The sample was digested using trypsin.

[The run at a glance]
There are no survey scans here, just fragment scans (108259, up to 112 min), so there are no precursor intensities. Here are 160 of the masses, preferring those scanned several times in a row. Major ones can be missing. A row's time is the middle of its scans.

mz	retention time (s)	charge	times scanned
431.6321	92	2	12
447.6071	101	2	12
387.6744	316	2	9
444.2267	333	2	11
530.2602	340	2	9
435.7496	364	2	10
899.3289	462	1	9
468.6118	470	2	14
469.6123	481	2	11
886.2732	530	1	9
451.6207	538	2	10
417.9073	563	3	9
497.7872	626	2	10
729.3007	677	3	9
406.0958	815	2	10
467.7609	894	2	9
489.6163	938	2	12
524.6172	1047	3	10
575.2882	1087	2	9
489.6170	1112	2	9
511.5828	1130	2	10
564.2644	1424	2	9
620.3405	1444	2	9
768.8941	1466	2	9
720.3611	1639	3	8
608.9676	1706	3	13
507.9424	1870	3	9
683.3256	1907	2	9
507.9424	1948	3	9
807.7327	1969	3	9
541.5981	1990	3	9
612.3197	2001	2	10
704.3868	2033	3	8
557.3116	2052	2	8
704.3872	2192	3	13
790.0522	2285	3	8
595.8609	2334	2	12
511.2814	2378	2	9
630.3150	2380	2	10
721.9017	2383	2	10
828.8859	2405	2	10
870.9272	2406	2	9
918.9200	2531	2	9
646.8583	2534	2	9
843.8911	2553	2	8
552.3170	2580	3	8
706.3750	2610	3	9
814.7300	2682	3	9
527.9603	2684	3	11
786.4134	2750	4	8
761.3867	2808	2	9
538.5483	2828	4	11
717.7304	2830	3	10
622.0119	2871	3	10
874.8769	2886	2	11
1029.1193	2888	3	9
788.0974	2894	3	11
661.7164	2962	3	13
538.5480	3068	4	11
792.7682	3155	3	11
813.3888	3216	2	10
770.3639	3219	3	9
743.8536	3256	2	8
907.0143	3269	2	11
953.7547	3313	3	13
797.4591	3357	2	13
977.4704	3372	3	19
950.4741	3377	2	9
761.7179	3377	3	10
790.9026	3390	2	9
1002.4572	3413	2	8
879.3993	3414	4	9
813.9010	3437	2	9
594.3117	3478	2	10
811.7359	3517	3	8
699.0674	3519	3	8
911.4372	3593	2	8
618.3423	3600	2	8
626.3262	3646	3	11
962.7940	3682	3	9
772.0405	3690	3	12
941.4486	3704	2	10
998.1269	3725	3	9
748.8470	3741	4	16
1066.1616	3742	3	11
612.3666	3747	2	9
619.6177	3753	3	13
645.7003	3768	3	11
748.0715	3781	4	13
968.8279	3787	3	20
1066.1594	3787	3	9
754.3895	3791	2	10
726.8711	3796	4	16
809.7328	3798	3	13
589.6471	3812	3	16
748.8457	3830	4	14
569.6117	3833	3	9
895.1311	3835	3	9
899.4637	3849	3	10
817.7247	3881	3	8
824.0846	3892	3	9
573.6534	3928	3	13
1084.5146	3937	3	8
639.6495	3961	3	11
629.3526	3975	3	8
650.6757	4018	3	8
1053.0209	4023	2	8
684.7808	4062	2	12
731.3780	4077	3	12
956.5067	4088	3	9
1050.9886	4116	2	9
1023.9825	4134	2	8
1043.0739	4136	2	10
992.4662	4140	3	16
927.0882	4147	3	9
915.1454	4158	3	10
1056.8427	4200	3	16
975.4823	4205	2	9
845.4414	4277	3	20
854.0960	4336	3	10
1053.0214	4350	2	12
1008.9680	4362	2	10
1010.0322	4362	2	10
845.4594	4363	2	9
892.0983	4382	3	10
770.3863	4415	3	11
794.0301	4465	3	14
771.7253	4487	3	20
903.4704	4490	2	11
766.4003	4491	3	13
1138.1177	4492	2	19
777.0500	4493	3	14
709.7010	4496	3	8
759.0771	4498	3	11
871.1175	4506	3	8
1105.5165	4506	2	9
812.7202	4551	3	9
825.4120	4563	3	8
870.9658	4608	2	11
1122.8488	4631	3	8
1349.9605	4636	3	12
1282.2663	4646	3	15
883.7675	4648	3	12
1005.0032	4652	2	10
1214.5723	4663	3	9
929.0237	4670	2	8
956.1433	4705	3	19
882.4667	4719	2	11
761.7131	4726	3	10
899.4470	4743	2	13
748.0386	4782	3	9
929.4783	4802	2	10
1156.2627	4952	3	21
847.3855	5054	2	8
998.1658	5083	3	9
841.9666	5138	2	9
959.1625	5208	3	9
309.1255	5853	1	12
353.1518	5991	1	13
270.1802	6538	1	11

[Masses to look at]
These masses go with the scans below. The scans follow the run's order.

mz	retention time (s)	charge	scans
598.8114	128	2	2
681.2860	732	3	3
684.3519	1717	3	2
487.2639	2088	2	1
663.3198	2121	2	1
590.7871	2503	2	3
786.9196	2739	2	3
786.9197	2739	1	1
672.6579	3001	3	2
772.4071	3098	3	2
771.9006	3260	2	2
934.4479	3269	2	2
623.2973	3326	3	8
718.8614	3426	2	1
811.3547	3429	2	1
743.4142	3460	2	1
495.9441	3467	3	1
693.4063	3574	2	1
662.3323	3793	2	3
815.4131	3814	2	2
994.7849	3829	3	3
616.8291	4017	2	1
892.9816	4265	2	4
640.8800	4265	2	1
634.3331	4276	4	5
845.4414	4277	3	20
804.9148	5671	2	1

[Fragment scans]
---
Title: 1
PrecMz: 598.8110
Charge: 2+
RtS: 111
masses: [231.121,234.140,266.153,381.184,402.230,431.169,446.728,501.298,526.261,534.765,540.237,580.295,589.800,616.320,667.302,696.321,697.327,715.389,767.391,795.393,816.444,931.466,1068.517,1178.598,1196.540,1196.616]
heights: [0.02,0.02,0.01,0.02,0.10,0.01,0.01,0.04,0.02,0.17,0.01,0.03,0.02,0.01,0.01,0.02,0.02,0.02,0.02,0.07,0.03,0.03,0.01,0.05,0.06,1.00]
Possible sequences: {"KHDTVDVPASK": "99%"}
Ions assigned:
mz,ion
234.140,y2
381.184,b3
402.230,y4
431.169,DTVD internal
446.728,b8^2+
501.298,y5
526.261,y10-NH3^2+
534.765,y10^2+
589.800,precursor-H2O^2+
616.320,y6
696.321,b6
715.389,y7
795.393,b7
816.444,y8
931.466,y9
1068.517,y10
1196.616,precursor

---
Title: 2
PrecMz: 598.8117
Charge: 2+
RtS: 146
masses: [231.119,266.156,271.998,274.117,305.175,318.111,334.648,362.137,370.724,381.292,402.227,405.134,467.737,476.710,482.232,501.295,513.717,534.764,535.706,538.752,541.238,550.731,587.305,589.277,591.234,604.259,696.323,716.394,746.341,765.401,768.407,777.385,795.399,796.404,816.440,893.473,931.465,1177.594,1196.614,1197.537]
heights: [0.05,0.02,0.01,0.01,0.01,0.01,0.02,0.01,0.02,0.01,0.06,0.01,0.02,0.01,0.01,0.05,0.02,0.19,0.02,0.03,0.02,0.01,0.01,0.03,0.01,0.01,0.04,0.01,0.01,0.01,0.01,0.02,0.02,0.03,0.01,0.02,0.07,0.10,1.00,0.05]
Same precursor as scan 1. The peaks in common include that scan's b6, b7, y4, y5, y8, y9 and y10^2+.
Possible sequences: {"KHDTVDVPASK": "99%"}
Ions assigned:
mz,ion
266.156,b2
305.175,y3
402.227,y4
482.232,b4
501.295,y5
534.764,y10^2+
696.323,b6
777.385,b7-H2O
795.399,b7
816.440,y8
931.465,y9
1196.614,precursor

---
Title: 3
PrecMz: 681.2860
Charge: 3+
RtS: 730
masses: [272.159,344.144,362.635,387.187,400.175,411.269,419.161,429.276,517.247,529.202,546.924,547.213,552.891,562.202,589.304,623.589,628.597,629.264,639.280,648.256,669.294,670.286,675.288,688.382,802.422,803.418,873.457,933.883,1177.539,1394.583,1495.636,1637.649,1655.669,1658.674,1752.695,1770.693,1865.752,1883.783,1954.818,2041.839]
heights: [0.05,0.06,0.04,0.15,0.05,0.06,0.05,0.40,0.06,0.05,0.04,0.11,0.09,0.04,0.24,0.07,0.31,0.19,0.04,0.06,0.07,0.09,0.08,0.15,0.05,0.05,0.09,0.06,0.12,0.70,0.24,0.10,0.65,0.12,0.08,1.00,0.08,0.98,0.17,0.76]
Possible sequences: {"SALDC(cam)TGC(cam)GSC(cam)ANVC(cam)PGKK": "99%"}
Ions assigned:
mz,ion
272.159,b3
387.187,b4
411.269,y4-H2O
429.276,y4
517.247,y9^2+
529.202,b5-H2O
547.213,b5
589.304,y5
628.597,y17^3+
648.256,b6
669.294,y12^2+
675.288,precursor-H2O^3+
688.382,y6
802.422,y7
873.457,y8
933.883,y17-NH3^2+
1177.539,y11
1394.583,y13
1495.636,y14
1637.649,y15-H2O
1655.669,y15
1752.695,y16-H2O
1770.693,y16
1865.752,y17-H2O
1883.783,y17
1954.818,y18
2041.839,precursor

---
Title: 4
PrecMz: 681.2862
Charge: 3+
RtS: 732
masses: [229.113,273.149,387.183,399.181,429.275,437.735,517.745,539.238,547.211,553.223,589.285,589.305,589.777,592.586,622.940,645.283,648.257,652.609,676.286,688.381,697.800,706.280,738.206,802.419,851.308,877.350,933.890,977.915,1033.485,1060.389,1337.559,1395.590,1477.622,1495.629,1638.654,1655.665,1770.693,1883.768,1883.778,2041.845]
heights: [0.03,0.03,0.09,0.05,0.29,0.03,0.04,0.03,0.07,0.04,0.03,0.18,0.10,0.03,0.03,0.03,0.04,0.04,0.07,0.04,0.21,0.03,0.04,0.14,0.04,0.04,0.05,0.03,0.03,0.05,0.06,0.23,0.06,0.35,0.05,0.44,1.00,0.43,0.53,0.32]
The same precursor as scan 3 and at about the same time. Recurring here: scan 3's y4, y5, y6, y7, y14, y15, y16 and y17.
Possible sequences: {"SALDC(cam)TGC(cam)GSC(cam)ANVC(cam)PGKK": "99%"}
Ions assigned:
mz,ion
387.183,b4
429.275,y4
547.211,b5
589.285,y11^2+
589.305,y5
648.257,b6
688.381,y6
697.800,y13^2+
802.419,y7
877.350,y16-NH3^2+
933.890,y17-NH3^2+
977.915,y18^2+
1033.485,y9
1337.559,y12
1477.622,y14-H2O
1495.629,y14
1638.654,y15-NH3
1655.665,y15
1770.693,y16
1883.778,y17
2041.845,precursor

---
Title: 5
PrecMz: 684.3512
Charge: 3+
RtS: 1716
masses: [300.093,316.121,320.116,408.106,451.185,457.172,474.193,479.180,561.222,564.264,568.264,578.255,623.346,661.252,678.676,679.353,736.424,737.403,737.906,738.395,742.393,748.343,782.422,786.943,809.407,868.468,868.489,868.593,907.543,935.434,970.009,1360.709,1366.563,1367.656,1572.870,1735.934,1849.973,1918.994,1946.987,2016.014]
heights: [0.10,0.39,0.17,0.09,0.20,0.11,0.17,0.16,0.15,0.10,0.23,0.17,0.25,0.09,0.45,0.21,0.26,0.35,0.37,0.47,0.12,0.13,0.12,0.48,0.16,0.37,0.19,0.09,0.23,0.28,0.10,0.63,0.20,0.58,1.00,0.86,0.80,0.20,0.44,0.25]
Possible sequences: {"NSNYVIDTHTAVAAGVYKK": "90%"}
Ions assigned:
mz,ion
316.121,b3
479.180,b4
561.222,b5-NH3
564.264,b10-H2O^2+
578.255,b5
623.346,y12^2+
678.676,precursor-NH3^3+
736.424,y7
737.403,y14^2+
737.906,y14^2+ isotope
786.943,y15^2+
868.468,y16^2+
1360.709,y13
1572.870,y15
1735.934,y16
1849.973,y17
1918.994,y18-H2O

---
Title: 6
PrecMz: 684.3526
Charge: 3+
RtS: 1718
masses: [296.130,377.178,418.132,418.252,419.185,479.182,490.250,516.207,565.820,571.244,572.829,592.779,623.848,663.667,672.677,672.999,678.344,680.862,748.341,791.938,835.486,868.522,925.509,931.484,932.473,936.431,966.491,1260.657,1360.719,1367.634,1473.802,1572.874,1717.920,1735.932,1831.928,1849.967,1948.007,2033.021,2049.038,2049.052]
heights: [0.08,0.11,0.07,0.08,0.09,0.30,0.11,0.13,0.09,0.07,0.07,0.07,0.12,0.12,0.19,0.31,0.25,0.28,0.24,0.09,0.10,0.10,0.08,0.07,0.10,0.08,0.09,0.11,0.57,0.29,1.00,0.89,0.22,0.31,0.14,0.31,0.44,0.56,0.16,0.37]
Same precursor as scan 5 and at about the same time. Recurring here: scan 5's b4, y13, y15, y16 and y17.
Possible sequences: {"NSNYVIDTHTAVAAGVYKK": "90%"}
Ions assigned:
mz,ion
377.178,NYV internal
418.252,y8^2+
479.182,b4
572.829,y11^2+
678.344,precursor-H2O^3+
680.862,y13^2+
925.509,y17^2+
1360.719,y13
1473.802,y14
1572.874,y15
1717.920,y16-H2O
1735.932,y16
1849.967,y17

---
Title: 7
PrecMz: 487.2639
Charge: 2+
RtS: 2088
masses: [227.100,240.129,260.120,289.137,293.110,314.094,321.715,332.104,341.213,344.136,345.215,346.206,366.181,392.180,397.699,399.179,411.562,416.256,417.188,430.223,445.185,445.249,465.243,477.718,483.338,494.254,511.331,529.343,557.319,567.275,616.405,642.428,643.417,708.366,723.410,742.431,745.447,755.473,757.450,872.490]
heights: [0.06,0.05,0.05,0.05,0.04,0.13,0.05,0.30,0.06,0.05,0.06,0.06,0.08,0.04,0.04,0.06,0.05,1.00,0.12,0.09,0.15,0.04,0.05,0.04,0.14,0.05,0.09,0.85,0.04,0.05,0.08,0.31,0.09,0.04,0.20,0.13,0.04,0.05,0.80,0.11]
Possible sequences: {"TDDLIAGIR": "99%"}
Ions assigned:
mz,ion
314.094,b3-H2O
321.715,y6^2+
332.104,b3
345.215,y3
416.256,y4
445.185,b4
529.343,y5
642.428,y6
757.450,y7
872.490,y8

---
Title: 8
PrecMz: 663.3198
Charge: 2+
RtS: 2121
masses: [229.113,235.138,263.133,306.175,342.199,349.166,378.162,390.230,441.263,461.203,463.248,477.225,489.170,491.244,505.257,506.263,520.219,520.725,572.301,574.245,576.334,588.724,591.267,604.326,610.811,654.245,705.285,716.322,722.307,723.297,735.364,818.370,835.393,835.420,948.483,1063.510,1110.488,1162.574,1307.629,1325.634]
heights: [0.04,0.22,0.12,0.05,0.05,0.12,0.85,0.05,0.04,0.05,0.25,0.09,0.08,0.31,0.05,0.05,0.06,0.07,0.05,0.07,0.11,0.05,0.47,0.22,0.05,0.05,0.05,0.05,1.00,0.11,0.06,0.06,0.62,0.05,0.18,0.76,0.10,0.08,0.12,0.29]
Possible sequences: {"YVDLIMNQDSK": "99%"}
Ions assigned:
mz,ion
235.138,a2
263.133,b2
342.199,DLI internal
349.166,y3
378.162,b3
441.263,VDLI internal
463.248,a4
477.225,y4
489.170,MNQD internal
491.244,b4
574.245,y5-NH3
576.334,a5
591.267,y5
604.326,b5
705.285,y6-NH3
722.307,y6
735.364,b6
818.370,y7-NH3
835.393,y7
948.483,y8
1063.510,y9
1162.574,y10
1325.634,precursor

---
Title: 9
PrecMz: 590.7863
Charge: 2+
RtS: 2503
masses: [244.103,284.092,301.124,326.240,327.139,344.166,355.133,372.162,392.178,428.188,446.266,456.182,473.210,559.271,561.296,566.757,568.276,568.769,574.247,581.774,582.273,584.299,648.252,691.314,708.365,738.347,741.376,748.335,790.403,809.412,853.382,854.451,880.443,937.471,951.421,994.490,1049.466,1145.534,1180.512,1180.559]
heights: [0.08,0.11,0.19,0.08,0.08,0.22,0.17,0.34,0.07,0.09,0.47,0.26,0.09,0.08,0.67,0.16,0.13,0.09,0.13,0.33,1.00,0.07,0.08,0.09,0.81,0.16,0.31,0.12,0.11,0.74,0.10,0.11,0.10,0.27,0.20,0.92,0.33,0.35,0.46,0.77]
Possible sequences: {"WGGATFDASLR": "99%"}
Ions assigned:
mz,ion
244.103,b2
301.124,b3
344.166,a4
372.162,b4
446.266,y4
473.210,b5
561.296,y5
581.774,precursor-H2O^2+
582.273,precursor-NH3^2+
708.365,y6
809.412,y7
880.443,y8
937.471,y9
994.490,y10
1180.559,precursor

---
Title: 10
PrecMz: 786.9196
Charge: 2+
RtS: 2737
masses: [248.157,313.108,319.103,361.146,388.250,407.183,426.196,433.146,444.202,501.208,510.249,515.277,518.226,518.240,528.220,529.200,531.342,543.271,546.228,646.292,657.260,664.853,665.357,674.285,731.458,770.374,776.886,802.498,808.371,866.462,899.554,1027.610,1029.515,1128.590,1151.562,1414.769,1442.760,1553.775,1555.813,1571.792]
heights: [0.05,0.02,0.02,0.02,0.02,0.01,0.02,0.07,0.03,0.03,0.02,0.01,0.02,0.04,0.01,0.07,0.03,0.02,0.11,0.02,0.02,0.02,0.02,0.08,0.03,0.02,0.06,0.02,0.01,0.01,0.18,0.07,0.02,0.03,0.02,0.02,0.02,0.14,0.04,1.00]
Possible sequences: {"TGC(cam)NIQPATVATLVK": "99%"}
Ions assigned:
mz,ion
319.103,b3
433.146,b4
528.220,b5-H2O
529.200,b5-NH3
531.342,y5
546.228,b5
646.292,a6
657.260,b6-NH3
674.285,b6
731.458,y7
802.498,y8
899.554,y9
1027.610,y10
1414.769,y13

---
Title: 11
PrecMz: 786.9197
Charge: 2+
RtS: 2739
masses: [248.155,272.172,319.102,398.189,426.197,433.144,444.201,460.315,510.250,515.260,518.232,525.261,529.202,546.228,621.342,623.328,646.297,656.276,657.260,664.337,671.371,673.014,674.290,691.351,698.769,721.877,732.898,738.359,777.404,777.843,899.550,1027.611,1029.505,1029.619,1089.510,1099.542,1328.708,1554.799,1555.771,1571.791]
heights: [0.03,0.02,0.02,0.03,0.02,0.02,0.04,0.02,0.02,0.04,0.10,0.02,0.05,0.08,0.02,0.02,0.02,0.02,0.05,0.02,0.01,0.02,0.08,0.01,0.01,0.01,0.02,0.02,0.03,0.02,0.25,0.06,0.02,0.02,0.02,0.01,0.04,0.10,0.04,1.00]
The same precursor as scan 10 and at about the same time. Shared peaks include scan 10's b3, b4, b5, b6, y9 and y10.
Possible sequences: {"TGC(cam)NIQPATVATLVK": "90%"}
Ions assigned:
mz,ion
319.102,b3
433.144,b4
460.315,y4
518.232,a5
529.202,b5-NH3
546.228,b5
646.297,a6
656.276,b6-H2O
657.260,b6-NH3
674.290,b6
899.550,y9
1027.611,y10

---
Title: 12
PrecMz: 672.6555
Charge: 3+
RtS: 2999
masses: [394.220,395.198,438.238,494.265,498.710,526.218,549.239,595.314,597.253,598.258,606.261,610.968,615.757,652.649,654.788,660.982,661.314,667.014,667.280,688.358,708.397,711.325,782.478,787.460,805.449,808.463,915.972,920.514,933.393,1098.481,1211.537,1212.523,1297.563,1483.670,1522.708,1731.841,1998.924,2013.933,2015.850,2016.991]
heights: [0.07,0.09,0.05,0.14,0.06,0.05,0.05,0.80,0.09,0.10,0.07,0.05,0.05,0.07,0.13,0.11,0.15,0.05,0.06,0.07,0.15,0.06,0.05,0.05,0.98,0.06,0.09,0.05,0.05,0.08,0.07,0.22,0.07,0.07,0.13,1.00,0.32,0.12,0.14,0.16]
Possible sequences: {"KPYTEFDDTNPLTVYGR": "90%"}
Ions assigned:
mz,ion
394.220,y7-H2O^2+
395.198,y3
494.265,y4
498.710,b8^2+
549.239,b9^2+
595.314,y5
597.253,b10-H2O^2+
606.261,b10^2+
654.788,b11^2+
708.397,y6
711.325,b12^2+
787.460,y7-H2O
805.449,y7
1211.537,b10
1522.708,b13

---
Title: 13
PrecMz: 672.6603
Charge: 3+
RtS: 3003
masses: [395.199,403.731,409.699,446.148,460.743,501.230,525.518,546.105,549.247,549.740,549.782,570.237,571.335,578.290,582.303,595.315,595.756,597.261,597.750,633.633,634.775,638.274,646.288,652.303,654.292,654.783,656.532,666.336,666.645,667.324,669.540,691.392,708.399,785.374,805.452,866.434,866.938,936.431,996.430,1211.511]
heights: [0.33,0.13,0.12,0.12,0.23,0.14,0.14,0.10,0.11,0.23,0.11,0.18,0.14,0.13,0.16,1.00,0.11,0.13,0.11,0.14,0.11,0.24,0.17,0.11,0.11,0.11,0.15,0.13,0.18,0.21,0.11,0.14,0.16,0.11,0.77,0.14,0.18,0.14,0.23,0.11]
The same precursor as scan 12 and at about the same time. Recurring here: that scan's b9^2+, b10, b11^2+, y3, y5, y6 and y7.
Possible sequences: {"KPYTEFDDTNPLTVYGR": "90%"}
Ions assigned:
mz,ion
395.199,y3
446.148,DDTN internal
549.247,b9^2+
578.290,y5-NH3
595.315,y5
597.261,b10-H2O^2+
597.750,b10-NH3^2+
638.274,PYTEF internal
654.783,b11^2+
666.645,precursor-H2O^3+
708.399,y6
805.452,y7
996.430,b8
1211.511,b10

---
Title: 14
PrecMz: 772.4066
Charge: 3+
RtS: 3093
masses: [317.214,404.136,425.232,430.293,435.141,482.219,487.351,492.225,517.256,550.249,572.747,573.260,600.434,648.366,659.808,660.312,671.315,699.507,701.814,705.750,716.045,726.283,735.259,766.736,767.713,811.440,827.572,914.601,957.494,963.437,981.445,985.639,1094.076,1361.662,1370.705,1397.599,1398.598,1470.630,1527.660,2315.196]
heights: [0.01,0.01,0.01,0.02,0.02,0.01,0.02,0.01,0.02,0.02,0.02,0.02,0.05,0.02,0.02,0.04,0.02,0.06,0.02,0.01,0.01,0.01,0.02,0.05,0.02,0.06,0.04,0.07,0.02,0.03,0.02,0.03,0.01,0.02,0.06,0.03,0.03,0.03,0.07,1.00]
Possible sequences: {"KSSVDFTDTYADASQVIIVKK": "99%"}
Ions assigned:
mz,ion
482.219,b9-H2O^2+
487.351,y4
517.256,b5
600.434,y5
699.507,y6
766.736,precursor-NH3^3+
827.572,y7
914.601,y8
957.494,y17^2+
963.437,b9-H2O
981.445,b9
985.639,y9
1094.076,y20^2+
1470.630,b14-H2O
2315.196,precursor

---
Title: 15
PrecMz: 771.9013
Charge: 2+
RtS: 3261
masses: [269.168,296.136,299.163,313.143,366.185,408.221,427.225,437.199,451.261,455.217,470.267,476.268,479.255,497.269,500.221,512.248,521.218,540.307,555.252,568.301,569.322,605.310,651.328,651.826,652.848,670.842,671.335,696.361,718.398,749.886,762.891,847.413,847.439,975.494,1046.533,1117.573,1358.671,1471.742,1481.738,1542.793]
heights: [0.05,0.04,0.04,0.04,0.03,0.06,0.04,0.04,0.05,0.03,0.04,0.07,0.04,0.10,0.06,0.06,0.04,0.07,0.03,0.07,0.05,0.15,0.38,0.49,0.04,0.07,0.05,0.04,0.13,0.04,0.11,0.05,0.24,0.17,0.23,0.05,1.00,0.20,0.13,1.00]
Possible sequences: {"ALGPSAAQELEELSK": "99%"}
Ions assigned:
mz,ion
408.221,b5-H2O
476.268,y4
479.255,b6-H2O
497.269,b6
540.307,a7
568.301,b7
605.310,y5
651.328,y12^2+
651.826,y12^2+ isotope
670.842,y13-H2O^2+
671.335,y13-NH3^2+
696.361,b8
718.398,y6
762.891,precursor-H2O^2+
847.439,y7
975.494,y8
1046.533,y9
1117.573,y10
1358.671,y13
1471.742,y14
1542.793,precursor

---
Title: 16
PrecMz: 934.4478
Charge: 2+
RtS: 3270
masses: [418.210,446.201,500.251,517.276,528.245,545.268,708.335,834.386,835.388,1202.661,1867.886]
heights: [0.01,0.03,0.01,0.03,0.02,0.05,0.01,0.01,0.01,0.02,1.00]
Possible sequences: {"SLMNVPFVTGDKDMDAK": "60%", "something unlisted": "40%"}
Ions assigned:
mz,ion
418.210,a4
446.201,b4
528.245,b5-NH3
545.268,b5
834.386,y15^2+
1867.886,precursor

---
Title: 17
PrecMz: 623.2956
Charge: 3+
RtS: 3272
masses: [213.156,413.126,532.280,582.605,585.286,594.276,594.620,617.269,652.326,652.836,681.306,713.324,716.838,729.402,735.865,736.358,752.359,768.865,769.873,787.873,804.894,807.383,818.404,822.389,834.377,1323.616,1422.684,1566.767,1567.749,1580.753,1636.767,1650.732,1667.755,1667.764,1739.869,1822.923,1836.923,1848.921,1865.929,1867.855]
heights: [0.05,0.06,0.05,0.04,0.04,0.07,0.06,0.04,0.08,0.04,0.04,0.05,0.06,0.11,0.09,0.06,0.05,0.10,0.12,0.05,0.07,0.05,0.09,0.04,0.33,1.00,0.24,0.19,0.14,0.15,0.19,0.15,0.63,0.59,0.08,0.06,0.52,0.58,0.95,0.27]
Possible sequences: {"SLMNVPFVTGDKDMDAK": "90%"}
Ions assigned:
mz,ion
768.865,y14^2+
834.377,y15^2+
1323.616,y12
1422.684,y13
1650.732,b15
1667.764,y15

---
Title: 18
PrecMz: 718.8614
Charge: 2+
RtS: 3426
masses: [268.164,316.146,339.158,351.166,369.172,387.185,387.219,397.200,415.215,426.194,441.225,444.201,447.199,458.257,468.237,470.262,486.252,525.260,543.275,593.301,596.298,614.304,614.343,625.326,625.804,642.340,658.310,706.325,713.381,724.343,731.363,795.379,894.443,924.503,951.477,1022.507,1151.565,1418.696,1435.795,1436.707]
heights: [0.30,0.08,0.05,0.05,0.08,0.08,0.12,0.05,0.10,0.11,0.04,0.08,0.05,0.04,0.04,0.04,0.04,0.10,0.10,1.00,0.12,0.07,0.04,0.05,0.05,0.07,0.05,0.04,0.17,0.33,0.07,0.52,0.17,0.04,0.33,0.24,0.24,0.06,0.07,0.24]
Possible sequences: {"VSVEAGVAMPWYK": "99%"}
Ions assigned:
mz,ion
268.164,b3-H2O
316.146,SVE internal
387.185,SVEA internal
387.219,a4
397.200,b4-H2O
415.215,b4
447.199,PWY internal
458.257,a5
468.237,b5-H2O
486.252,b5
525.260,b6-H2O
543.275,b6
593.301,y4
614.343,a7
625.804,y11^2+
642.340,b7
713.381,b8
724.343,y5
795.379,y6
894.443,y7
951.477,y8
1022.507,y9
1151.565,y10
1436.707,precursor

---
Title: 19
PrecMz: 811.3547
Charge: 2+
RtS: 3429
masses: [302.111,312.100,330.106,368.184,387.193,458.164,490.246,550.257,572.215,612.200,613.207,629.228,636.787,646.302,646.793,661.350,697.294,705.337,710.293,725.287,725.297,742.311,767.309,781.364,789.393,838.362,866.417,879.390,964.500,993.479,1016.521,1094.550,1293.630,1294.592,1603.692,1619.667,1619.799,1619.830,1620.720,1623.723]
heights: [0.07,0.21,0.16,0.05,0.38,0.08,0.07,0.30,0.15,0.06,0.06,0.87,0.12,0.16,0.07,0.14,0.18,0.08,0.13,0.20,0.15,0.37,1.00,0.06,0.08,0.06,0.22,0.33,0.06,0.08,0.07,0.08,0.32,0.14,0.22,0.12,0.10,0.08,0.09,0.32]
Possible sequences: {"C(pyrocam)SVQNGLLGC(cam)YPDR": "70%", "something unlisted": "30%"}
Ions assigned:
mz,ion
302.111,a3
312.100,b3-H2O
330.106,b3
387.193,y3
458.164,b4
550.257,y4
572.215,b5
612.200,b6-NH3
629.228,b6
646.793,y11^2+
710.293,y5
725.297,b7-NH3
742.311,b7
767.309,y6
838.362,b8-NH3
993.479,y8

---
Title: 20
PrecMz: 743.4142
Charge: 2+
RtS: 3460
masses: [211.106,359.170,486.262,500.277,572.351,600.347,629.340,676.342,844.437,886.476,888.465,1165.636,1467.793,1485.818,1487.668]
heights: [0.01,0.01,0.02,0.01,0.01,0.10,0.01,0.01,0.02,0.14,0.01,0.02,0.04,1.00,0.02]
Possible sequences: {"KLNMLPIEC(cam)IVR": "90%"}
Ions assigned:
mz,ion
500.277,y8^2+
600.347,b5
676.342,y5
886.476,y7

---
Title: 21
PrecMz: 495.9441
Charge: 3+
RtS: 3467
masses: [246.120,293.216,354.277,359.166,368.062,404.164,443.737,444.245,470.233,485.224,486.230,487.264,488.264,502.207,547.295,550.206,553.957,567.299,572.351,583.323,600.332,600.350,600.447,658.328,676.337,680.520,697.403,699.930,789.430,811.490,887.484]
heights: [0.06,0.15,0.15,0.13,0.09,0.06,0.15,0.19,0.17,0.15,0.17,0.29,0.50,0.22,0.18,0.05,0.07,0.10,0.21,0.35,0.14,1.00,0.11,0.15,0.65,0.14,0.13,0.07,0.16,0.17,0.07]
Possible sequences: {"KLNMLPIEC(cam)IVR": "90%"}
Ions assigned:
mz,ion
443.737,y7^2+
470.233,b4-NH3
487.264,b4
547.295,y4
572.351,a5
583.323,b5-NH3
600.350,b5
658.328,y5-H2O
676.337,y5
697.403,b6
789.430,y6

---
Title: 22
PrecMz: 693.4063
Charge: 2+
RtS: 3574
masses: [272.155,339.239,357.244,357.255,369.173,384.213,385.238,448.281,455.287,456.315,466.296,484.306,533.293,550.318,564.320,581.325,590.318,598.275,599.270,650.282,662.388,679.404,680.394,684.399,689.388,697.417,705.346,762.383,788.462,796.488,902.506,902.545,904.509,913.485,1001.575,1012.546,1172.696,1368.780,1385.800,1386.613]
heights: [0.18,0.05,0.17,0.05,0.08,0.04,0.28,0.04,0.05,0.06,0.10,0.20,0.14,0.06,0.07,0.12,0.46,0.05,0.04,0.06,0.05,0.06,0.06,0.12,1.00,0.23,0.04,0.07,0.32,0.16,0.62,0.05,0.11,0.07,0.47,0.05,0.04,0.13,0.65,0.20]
Possible sequences: {"TLGIVNVVGSSIAR": "90%"}
Ions assigned:
mz,ion
272.155,b3
357.244,a4
385.238,b4
456.315,a5
466.296,b5-H2O
484.306,b5
533.293,y5
581.325,b6-NH3
590.318,y6
679.404,b7-H2O
680.394,b7-NH3
684.399,precursor-H2O^2+
689.388,y7
697.417,b7
788.462,y8
796.488,b8
902.506,y9
1001.575,y10
1385.800,precursor

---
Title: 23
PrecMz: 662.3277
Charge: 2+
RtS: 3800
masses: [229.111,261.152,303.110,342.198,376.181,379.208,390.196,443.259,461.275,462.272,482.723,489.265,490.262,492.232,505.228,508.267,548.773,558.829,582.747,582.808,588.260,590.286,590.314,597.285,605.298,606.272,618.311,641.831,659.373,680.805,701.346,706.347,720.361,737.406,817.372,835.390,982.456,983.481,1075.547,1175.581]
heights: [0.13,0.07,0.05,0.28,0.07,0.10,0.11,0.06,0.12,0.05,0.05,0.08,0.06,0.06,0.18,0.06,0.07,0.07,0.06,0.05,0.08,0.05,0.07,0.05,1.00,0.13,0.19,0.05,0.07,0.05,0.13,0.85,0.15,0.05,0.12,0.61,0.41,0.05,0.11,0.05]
Possible sequences: {"IDIFETPEFGR": "99%"}
Ions assigned:
mz,ion
342.198,b3
376.181,DIF internal
379.208,y3
461.275,a4
482.723,y8-H2O^2+
489.265,b4
505.228,DIFE internal
590.314,a5
605.298,y5
618.311,b5
701.346,b6-H2O
706.347,y6
817.372,y7-H2O
835.390,y7
982.456,y8

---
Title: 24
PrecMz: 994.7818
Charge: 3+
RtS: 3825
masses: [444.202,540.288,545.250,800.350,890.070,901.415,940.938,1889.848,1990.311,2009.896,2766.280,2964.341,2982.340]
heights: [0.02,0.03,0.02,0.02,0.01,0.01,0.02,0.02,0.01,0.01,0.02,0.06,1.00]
Possible sequences: {"SEVGATEADLEPLAHDAFNDVC(cam)TPGNPR": "90%"}
Ions assigned:
mz,ion
444.202,b5
540.288,y5
545.250,b6
800.350,y14^2+
940.938,y17^2+
2009.896,y18
2766.280,y26
2982.340,precursor

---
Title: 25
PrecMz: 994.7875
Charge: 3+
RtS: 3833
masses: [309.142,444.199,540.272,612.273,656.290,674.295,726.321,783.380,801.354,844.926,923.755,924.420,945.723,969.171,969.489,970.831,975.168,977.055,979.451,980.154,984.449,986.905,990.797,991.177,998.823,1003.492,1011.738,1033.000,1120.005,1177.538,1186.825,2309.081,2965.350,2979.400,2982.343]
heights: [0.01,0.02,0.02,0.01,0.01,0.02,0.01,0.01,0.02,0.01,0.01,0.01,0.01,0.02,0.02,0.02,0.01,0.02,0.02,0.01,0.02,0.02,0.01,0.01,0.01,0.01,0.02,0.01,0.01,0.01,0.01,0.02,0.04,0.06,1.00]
Possible sequences: {"SEVGATEADLEPLAHDAFNDVC(cam)TPGNPR": "55%", "something unlisted": "45%"}
Ions assigned:
mz,ion
656.290,b7-H2O
674.295,b7
801.354,y7
984.449,b19^2+
2309.081,y21
2982.343,precursor

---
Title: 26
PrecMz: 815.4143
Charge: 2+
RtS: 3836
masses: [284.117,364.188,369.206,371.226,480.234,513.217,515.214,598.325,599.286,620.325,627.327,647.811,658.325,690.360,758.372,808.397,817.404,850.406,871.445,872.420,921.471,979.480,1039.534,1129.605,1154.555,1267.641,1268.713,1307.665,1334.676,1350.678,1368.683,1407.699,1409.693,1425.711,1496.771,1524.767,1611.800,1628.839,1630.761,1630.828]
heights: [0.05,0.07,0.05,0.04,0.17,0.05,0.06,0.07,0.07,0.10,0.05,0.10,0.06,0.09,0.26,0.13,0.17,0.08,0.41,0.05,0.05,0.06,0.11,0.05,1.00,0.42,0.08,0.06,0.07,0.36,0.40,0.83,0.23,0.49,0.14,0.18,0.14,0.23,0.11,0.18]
Possible sequences: {"ALYLHC(cam)LPADITGVS": "99%"}
Ions assigned:
mz,ion
371.226,ITGV internal
598.325,b5
871.445,b7
1039.534,b9
1154.555,b10
1267.641,b11
1350.678,b12-H2O
1368.683,b12
1407.699,b13-H2O
1425.711,b13
1524.767,b14

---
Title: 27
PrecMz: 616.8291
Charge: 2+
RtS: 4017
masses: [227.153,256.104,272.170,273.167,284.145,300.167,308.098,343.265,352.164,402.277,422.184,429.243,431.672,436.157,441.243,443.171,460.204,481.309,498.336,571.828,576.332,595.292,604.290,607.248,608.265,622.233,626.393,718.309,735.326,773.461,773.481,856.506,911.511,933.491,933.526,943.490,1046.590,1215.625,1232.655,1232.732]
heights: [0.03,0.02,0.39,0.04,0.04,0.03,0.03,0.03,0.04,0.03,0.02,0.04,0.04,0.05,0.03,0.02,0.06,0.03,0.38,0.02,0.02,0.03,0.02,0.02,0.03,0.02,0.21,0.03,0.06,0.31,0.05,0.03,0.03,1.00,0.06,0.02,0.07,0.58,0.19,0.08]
Possible sequences: {"WIC(cam)FQPILR": "99%"}
Ions assigned:
mz,ion
272.170,a2
300.167,b2
460.204,b3
481.309,y4-NH3
498.336,y4
626.393,y5
735.326,b5
773.461,y6
933.491,y7
1046.590,y8
1232.655,precursor

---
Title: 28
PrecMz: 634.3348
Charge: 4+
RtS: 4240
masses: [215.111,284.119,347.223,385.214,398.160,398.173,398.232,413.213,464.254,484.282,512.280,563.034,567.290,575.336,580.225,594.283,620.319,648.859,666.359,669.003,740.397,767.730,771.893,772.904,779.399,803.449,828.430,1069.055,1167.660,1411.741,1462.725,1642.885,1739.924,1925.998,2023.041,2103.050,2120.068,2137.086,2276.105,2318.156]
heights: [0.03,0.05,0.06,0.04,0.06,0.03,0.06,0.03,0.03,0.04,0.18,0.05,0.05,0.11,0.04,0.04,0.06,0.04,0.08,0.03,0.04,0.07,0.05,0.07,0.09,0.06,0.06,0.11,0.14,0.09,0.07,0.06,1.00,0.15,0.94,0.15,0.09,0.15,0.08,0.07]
Possible sequences: {"VVAQNPGEPEFHQAVKEVLDSLK": "90%"}
Ions assigned:
mz,ion
347.223,y3
398.232,b4
413.213,VAQN internal
512.280,b5
575.336,y5
666.359,b7
779.399,y21^3+
803.449,y7
1069.055,y19^2+
1642.885,y14
1739.924,y15
1925.998,y17
2023.041,y18
2120.068,y19-NH3
2137.086,y19
2318.156,y21-H2O

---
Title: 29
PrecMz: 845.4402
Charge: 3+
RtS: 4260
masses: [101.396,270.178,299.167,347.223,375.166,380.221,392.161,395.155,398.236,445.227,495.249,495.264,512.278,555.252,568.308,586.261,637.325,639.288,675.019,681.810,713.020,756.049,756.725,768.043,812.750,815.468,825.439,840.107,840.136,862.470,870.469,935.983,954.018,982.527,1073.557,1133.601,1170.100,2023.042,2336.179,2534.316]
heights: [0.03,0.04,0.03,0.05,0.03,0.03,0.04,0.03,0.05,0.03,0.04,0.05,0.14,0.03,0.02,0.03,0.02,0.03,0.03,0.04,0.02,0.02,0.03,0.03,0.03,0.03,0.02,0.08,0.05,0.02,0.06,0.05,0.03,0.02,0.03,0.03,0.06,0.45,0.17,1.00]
Same neutral mass as scan 28, at another charge and at about the same time. The peaks in common include scan 28's b4, b5, y3 and y18.
Possible sequences: {"VVAQNPGEPEFHQAVKEVLDSLK": "90%"}
Ions assigned:
mz,ion
270.178,b3
299.167,VAQ internal
347.223,y3
380.221,b4-H2O
398.236,b4
445.227,y4-NH3
495.249,b5-NH3
512.278,b5
870.469,y15^2+
2023.042,y18
2336.179,y21

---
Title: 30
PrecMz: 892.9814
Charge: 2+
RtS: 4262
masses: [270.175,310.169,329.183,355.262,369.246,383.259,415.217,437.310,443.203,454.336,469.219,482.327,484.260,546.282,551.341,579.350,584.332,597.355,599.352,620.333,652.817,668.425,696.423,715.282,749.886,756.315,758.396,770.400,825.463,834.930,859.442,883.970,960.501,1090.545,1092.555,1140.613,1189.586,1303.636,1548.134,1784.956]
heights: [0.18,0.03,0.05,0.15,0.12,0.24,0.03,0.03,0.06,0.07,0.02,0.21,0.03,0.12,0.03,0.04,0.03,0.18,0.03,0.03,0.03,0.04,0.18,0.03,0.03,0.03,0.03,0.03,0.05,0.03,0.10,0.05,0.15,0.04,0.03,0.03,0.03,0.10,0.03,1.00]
Possible sequences: {"IGVLVDVETDVVNDAVK": "99%"}
Ions assigned:
mz,ion
270.175,b3
369.246,GVLV internal
383.259,b4
415.217,y4-NH3
454.336,a5
482.327,b5
546.282,y5
579.350,b6-H2O
597.355,b6
668.425,a7
696.423,b7
749.886,y14-NH3^2+
758.396,y14^2+
825.463,b8
859.442,y8
883.970,precursor-H2O^2+
960.501,y9
1140.613,b11
1303.636,y12
1784.956,precursor

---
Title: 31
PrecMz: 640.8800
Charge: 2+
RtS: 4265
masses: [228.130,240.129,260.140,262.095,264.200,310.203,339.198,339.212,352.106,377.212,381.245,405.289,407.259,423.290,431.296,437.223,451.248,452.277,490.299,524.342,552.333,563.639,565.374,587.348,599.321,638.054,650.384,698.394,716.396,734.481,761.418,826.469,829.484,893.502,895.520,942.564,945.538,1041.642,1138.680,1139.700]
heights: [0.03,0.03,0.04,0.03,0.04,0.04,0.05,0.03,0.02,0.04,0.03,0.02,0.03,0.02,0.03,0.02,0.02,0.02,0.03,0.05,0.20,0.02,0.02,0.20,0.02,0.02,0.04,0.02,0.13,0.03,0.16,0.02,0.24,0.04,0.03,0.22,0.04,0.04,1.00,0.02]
Possible sequences: {"AAPVLLEPIMKV": "99%"}
Ions assigned:
mz,ion
240.129,b3
260.140,MK internal
339.198,b4
377.212,y3
381.245,APVL internal
423.290,PVLL internal
452.277,b5
490.299,y4
552.333,PVLLE internal
565.374,b6
587.348,y5
698.394,y6-H2O
716.396,y6
829.484,y7
942.564,y8
1041.642,y9
1138.680,y10

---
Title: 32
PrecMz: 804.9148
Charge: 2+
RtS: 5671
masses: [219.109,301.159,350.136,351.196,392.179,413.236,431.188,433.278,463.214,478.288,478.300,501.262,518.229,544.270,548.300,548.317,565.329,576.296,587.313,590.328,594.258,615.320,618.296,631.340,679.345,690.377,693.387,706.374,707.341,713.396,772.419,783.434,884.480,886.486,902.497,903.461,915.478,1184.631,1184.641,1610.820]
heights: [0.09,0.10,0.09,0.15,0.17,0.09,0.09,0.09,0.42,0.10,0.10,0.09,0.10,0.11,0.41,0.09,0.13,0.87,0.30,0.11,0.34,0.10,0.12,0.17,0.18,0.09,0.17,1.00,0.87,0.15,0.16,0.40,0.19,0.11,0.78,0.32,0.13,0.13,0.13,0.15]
Possible sequences: {"IYDALMPVPALSFAT": "90%"}
Ions assigned:
mz,ion
350.136,YDA internal
392.179,b3
463.214,b4
478.300,PVPAL internal
565.329,PVPALS internal
576.296,b5
587.313,PALSFA internal
679.345,a6
706.374,y7
707.341,b6
884.480,y9-H2O
902.497,y9
903.461,b8
1184.641,b11

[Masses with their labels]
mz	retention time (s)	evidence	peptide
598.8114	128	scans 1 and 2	KHDTVDVPASK
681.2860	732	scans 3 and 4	SALDC(cam)TGC(cam)GSC(cam)ANVC(cam)PGKK
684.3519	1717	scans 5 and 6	NSNYVIDTHTAVAAGVYKK
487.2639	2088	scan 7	TDDLIAGIR
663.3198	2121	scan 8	YVDLIMNQDSK
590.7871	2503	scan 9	WGGATFDASLR
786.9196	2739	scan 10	TGC(cam)NIQPATVATLVK
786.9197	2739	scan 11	TGC(cam)NIQPATVATLVK
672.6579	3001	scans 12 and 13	KPYTEFDDTNPLTVYGR
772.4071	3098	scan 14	KSSVDFTDTYADASQVIIVKK
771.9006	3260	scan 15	ALGPSAAQELEELSK
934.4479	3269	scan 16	SLMNVPFVTGDKDMDAK (uncertain)
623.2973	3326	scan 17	SLMNVPFVTGDKDMDAK
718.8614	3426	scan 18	VSVEAGVAMPWYK
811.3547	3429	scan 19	C(pyrocam)SVQNGLLGC(cam)YPDR (uncertain)
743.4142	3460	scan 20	KLNMLPIEC(cam)IVR
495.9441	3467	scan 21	KLNMLPIEC(cam)IVR
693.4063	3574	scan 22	TLGIVNVVGSSIAR
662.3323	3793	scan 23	IDIFETPEFGR
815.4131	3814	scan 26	ALYLHC(cam)LPADITGVS
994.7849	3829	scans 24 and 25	SEVGATEADLEPLAHDAFNDVC(cam)TPGNPR
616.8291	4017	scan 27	WIC(cam)FQPILR
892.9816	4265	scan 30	IGVLVDVETDVVNDAVK
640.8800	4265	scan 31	AAPVLLEPIMKV
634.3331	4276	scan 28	VVAQNPGEPEFHQAVKEVLDSLK
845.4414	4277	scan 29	VVAQNPGEPEFHQAVKEVLDSLK
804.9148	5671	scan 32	IYDALMPVPALSFAT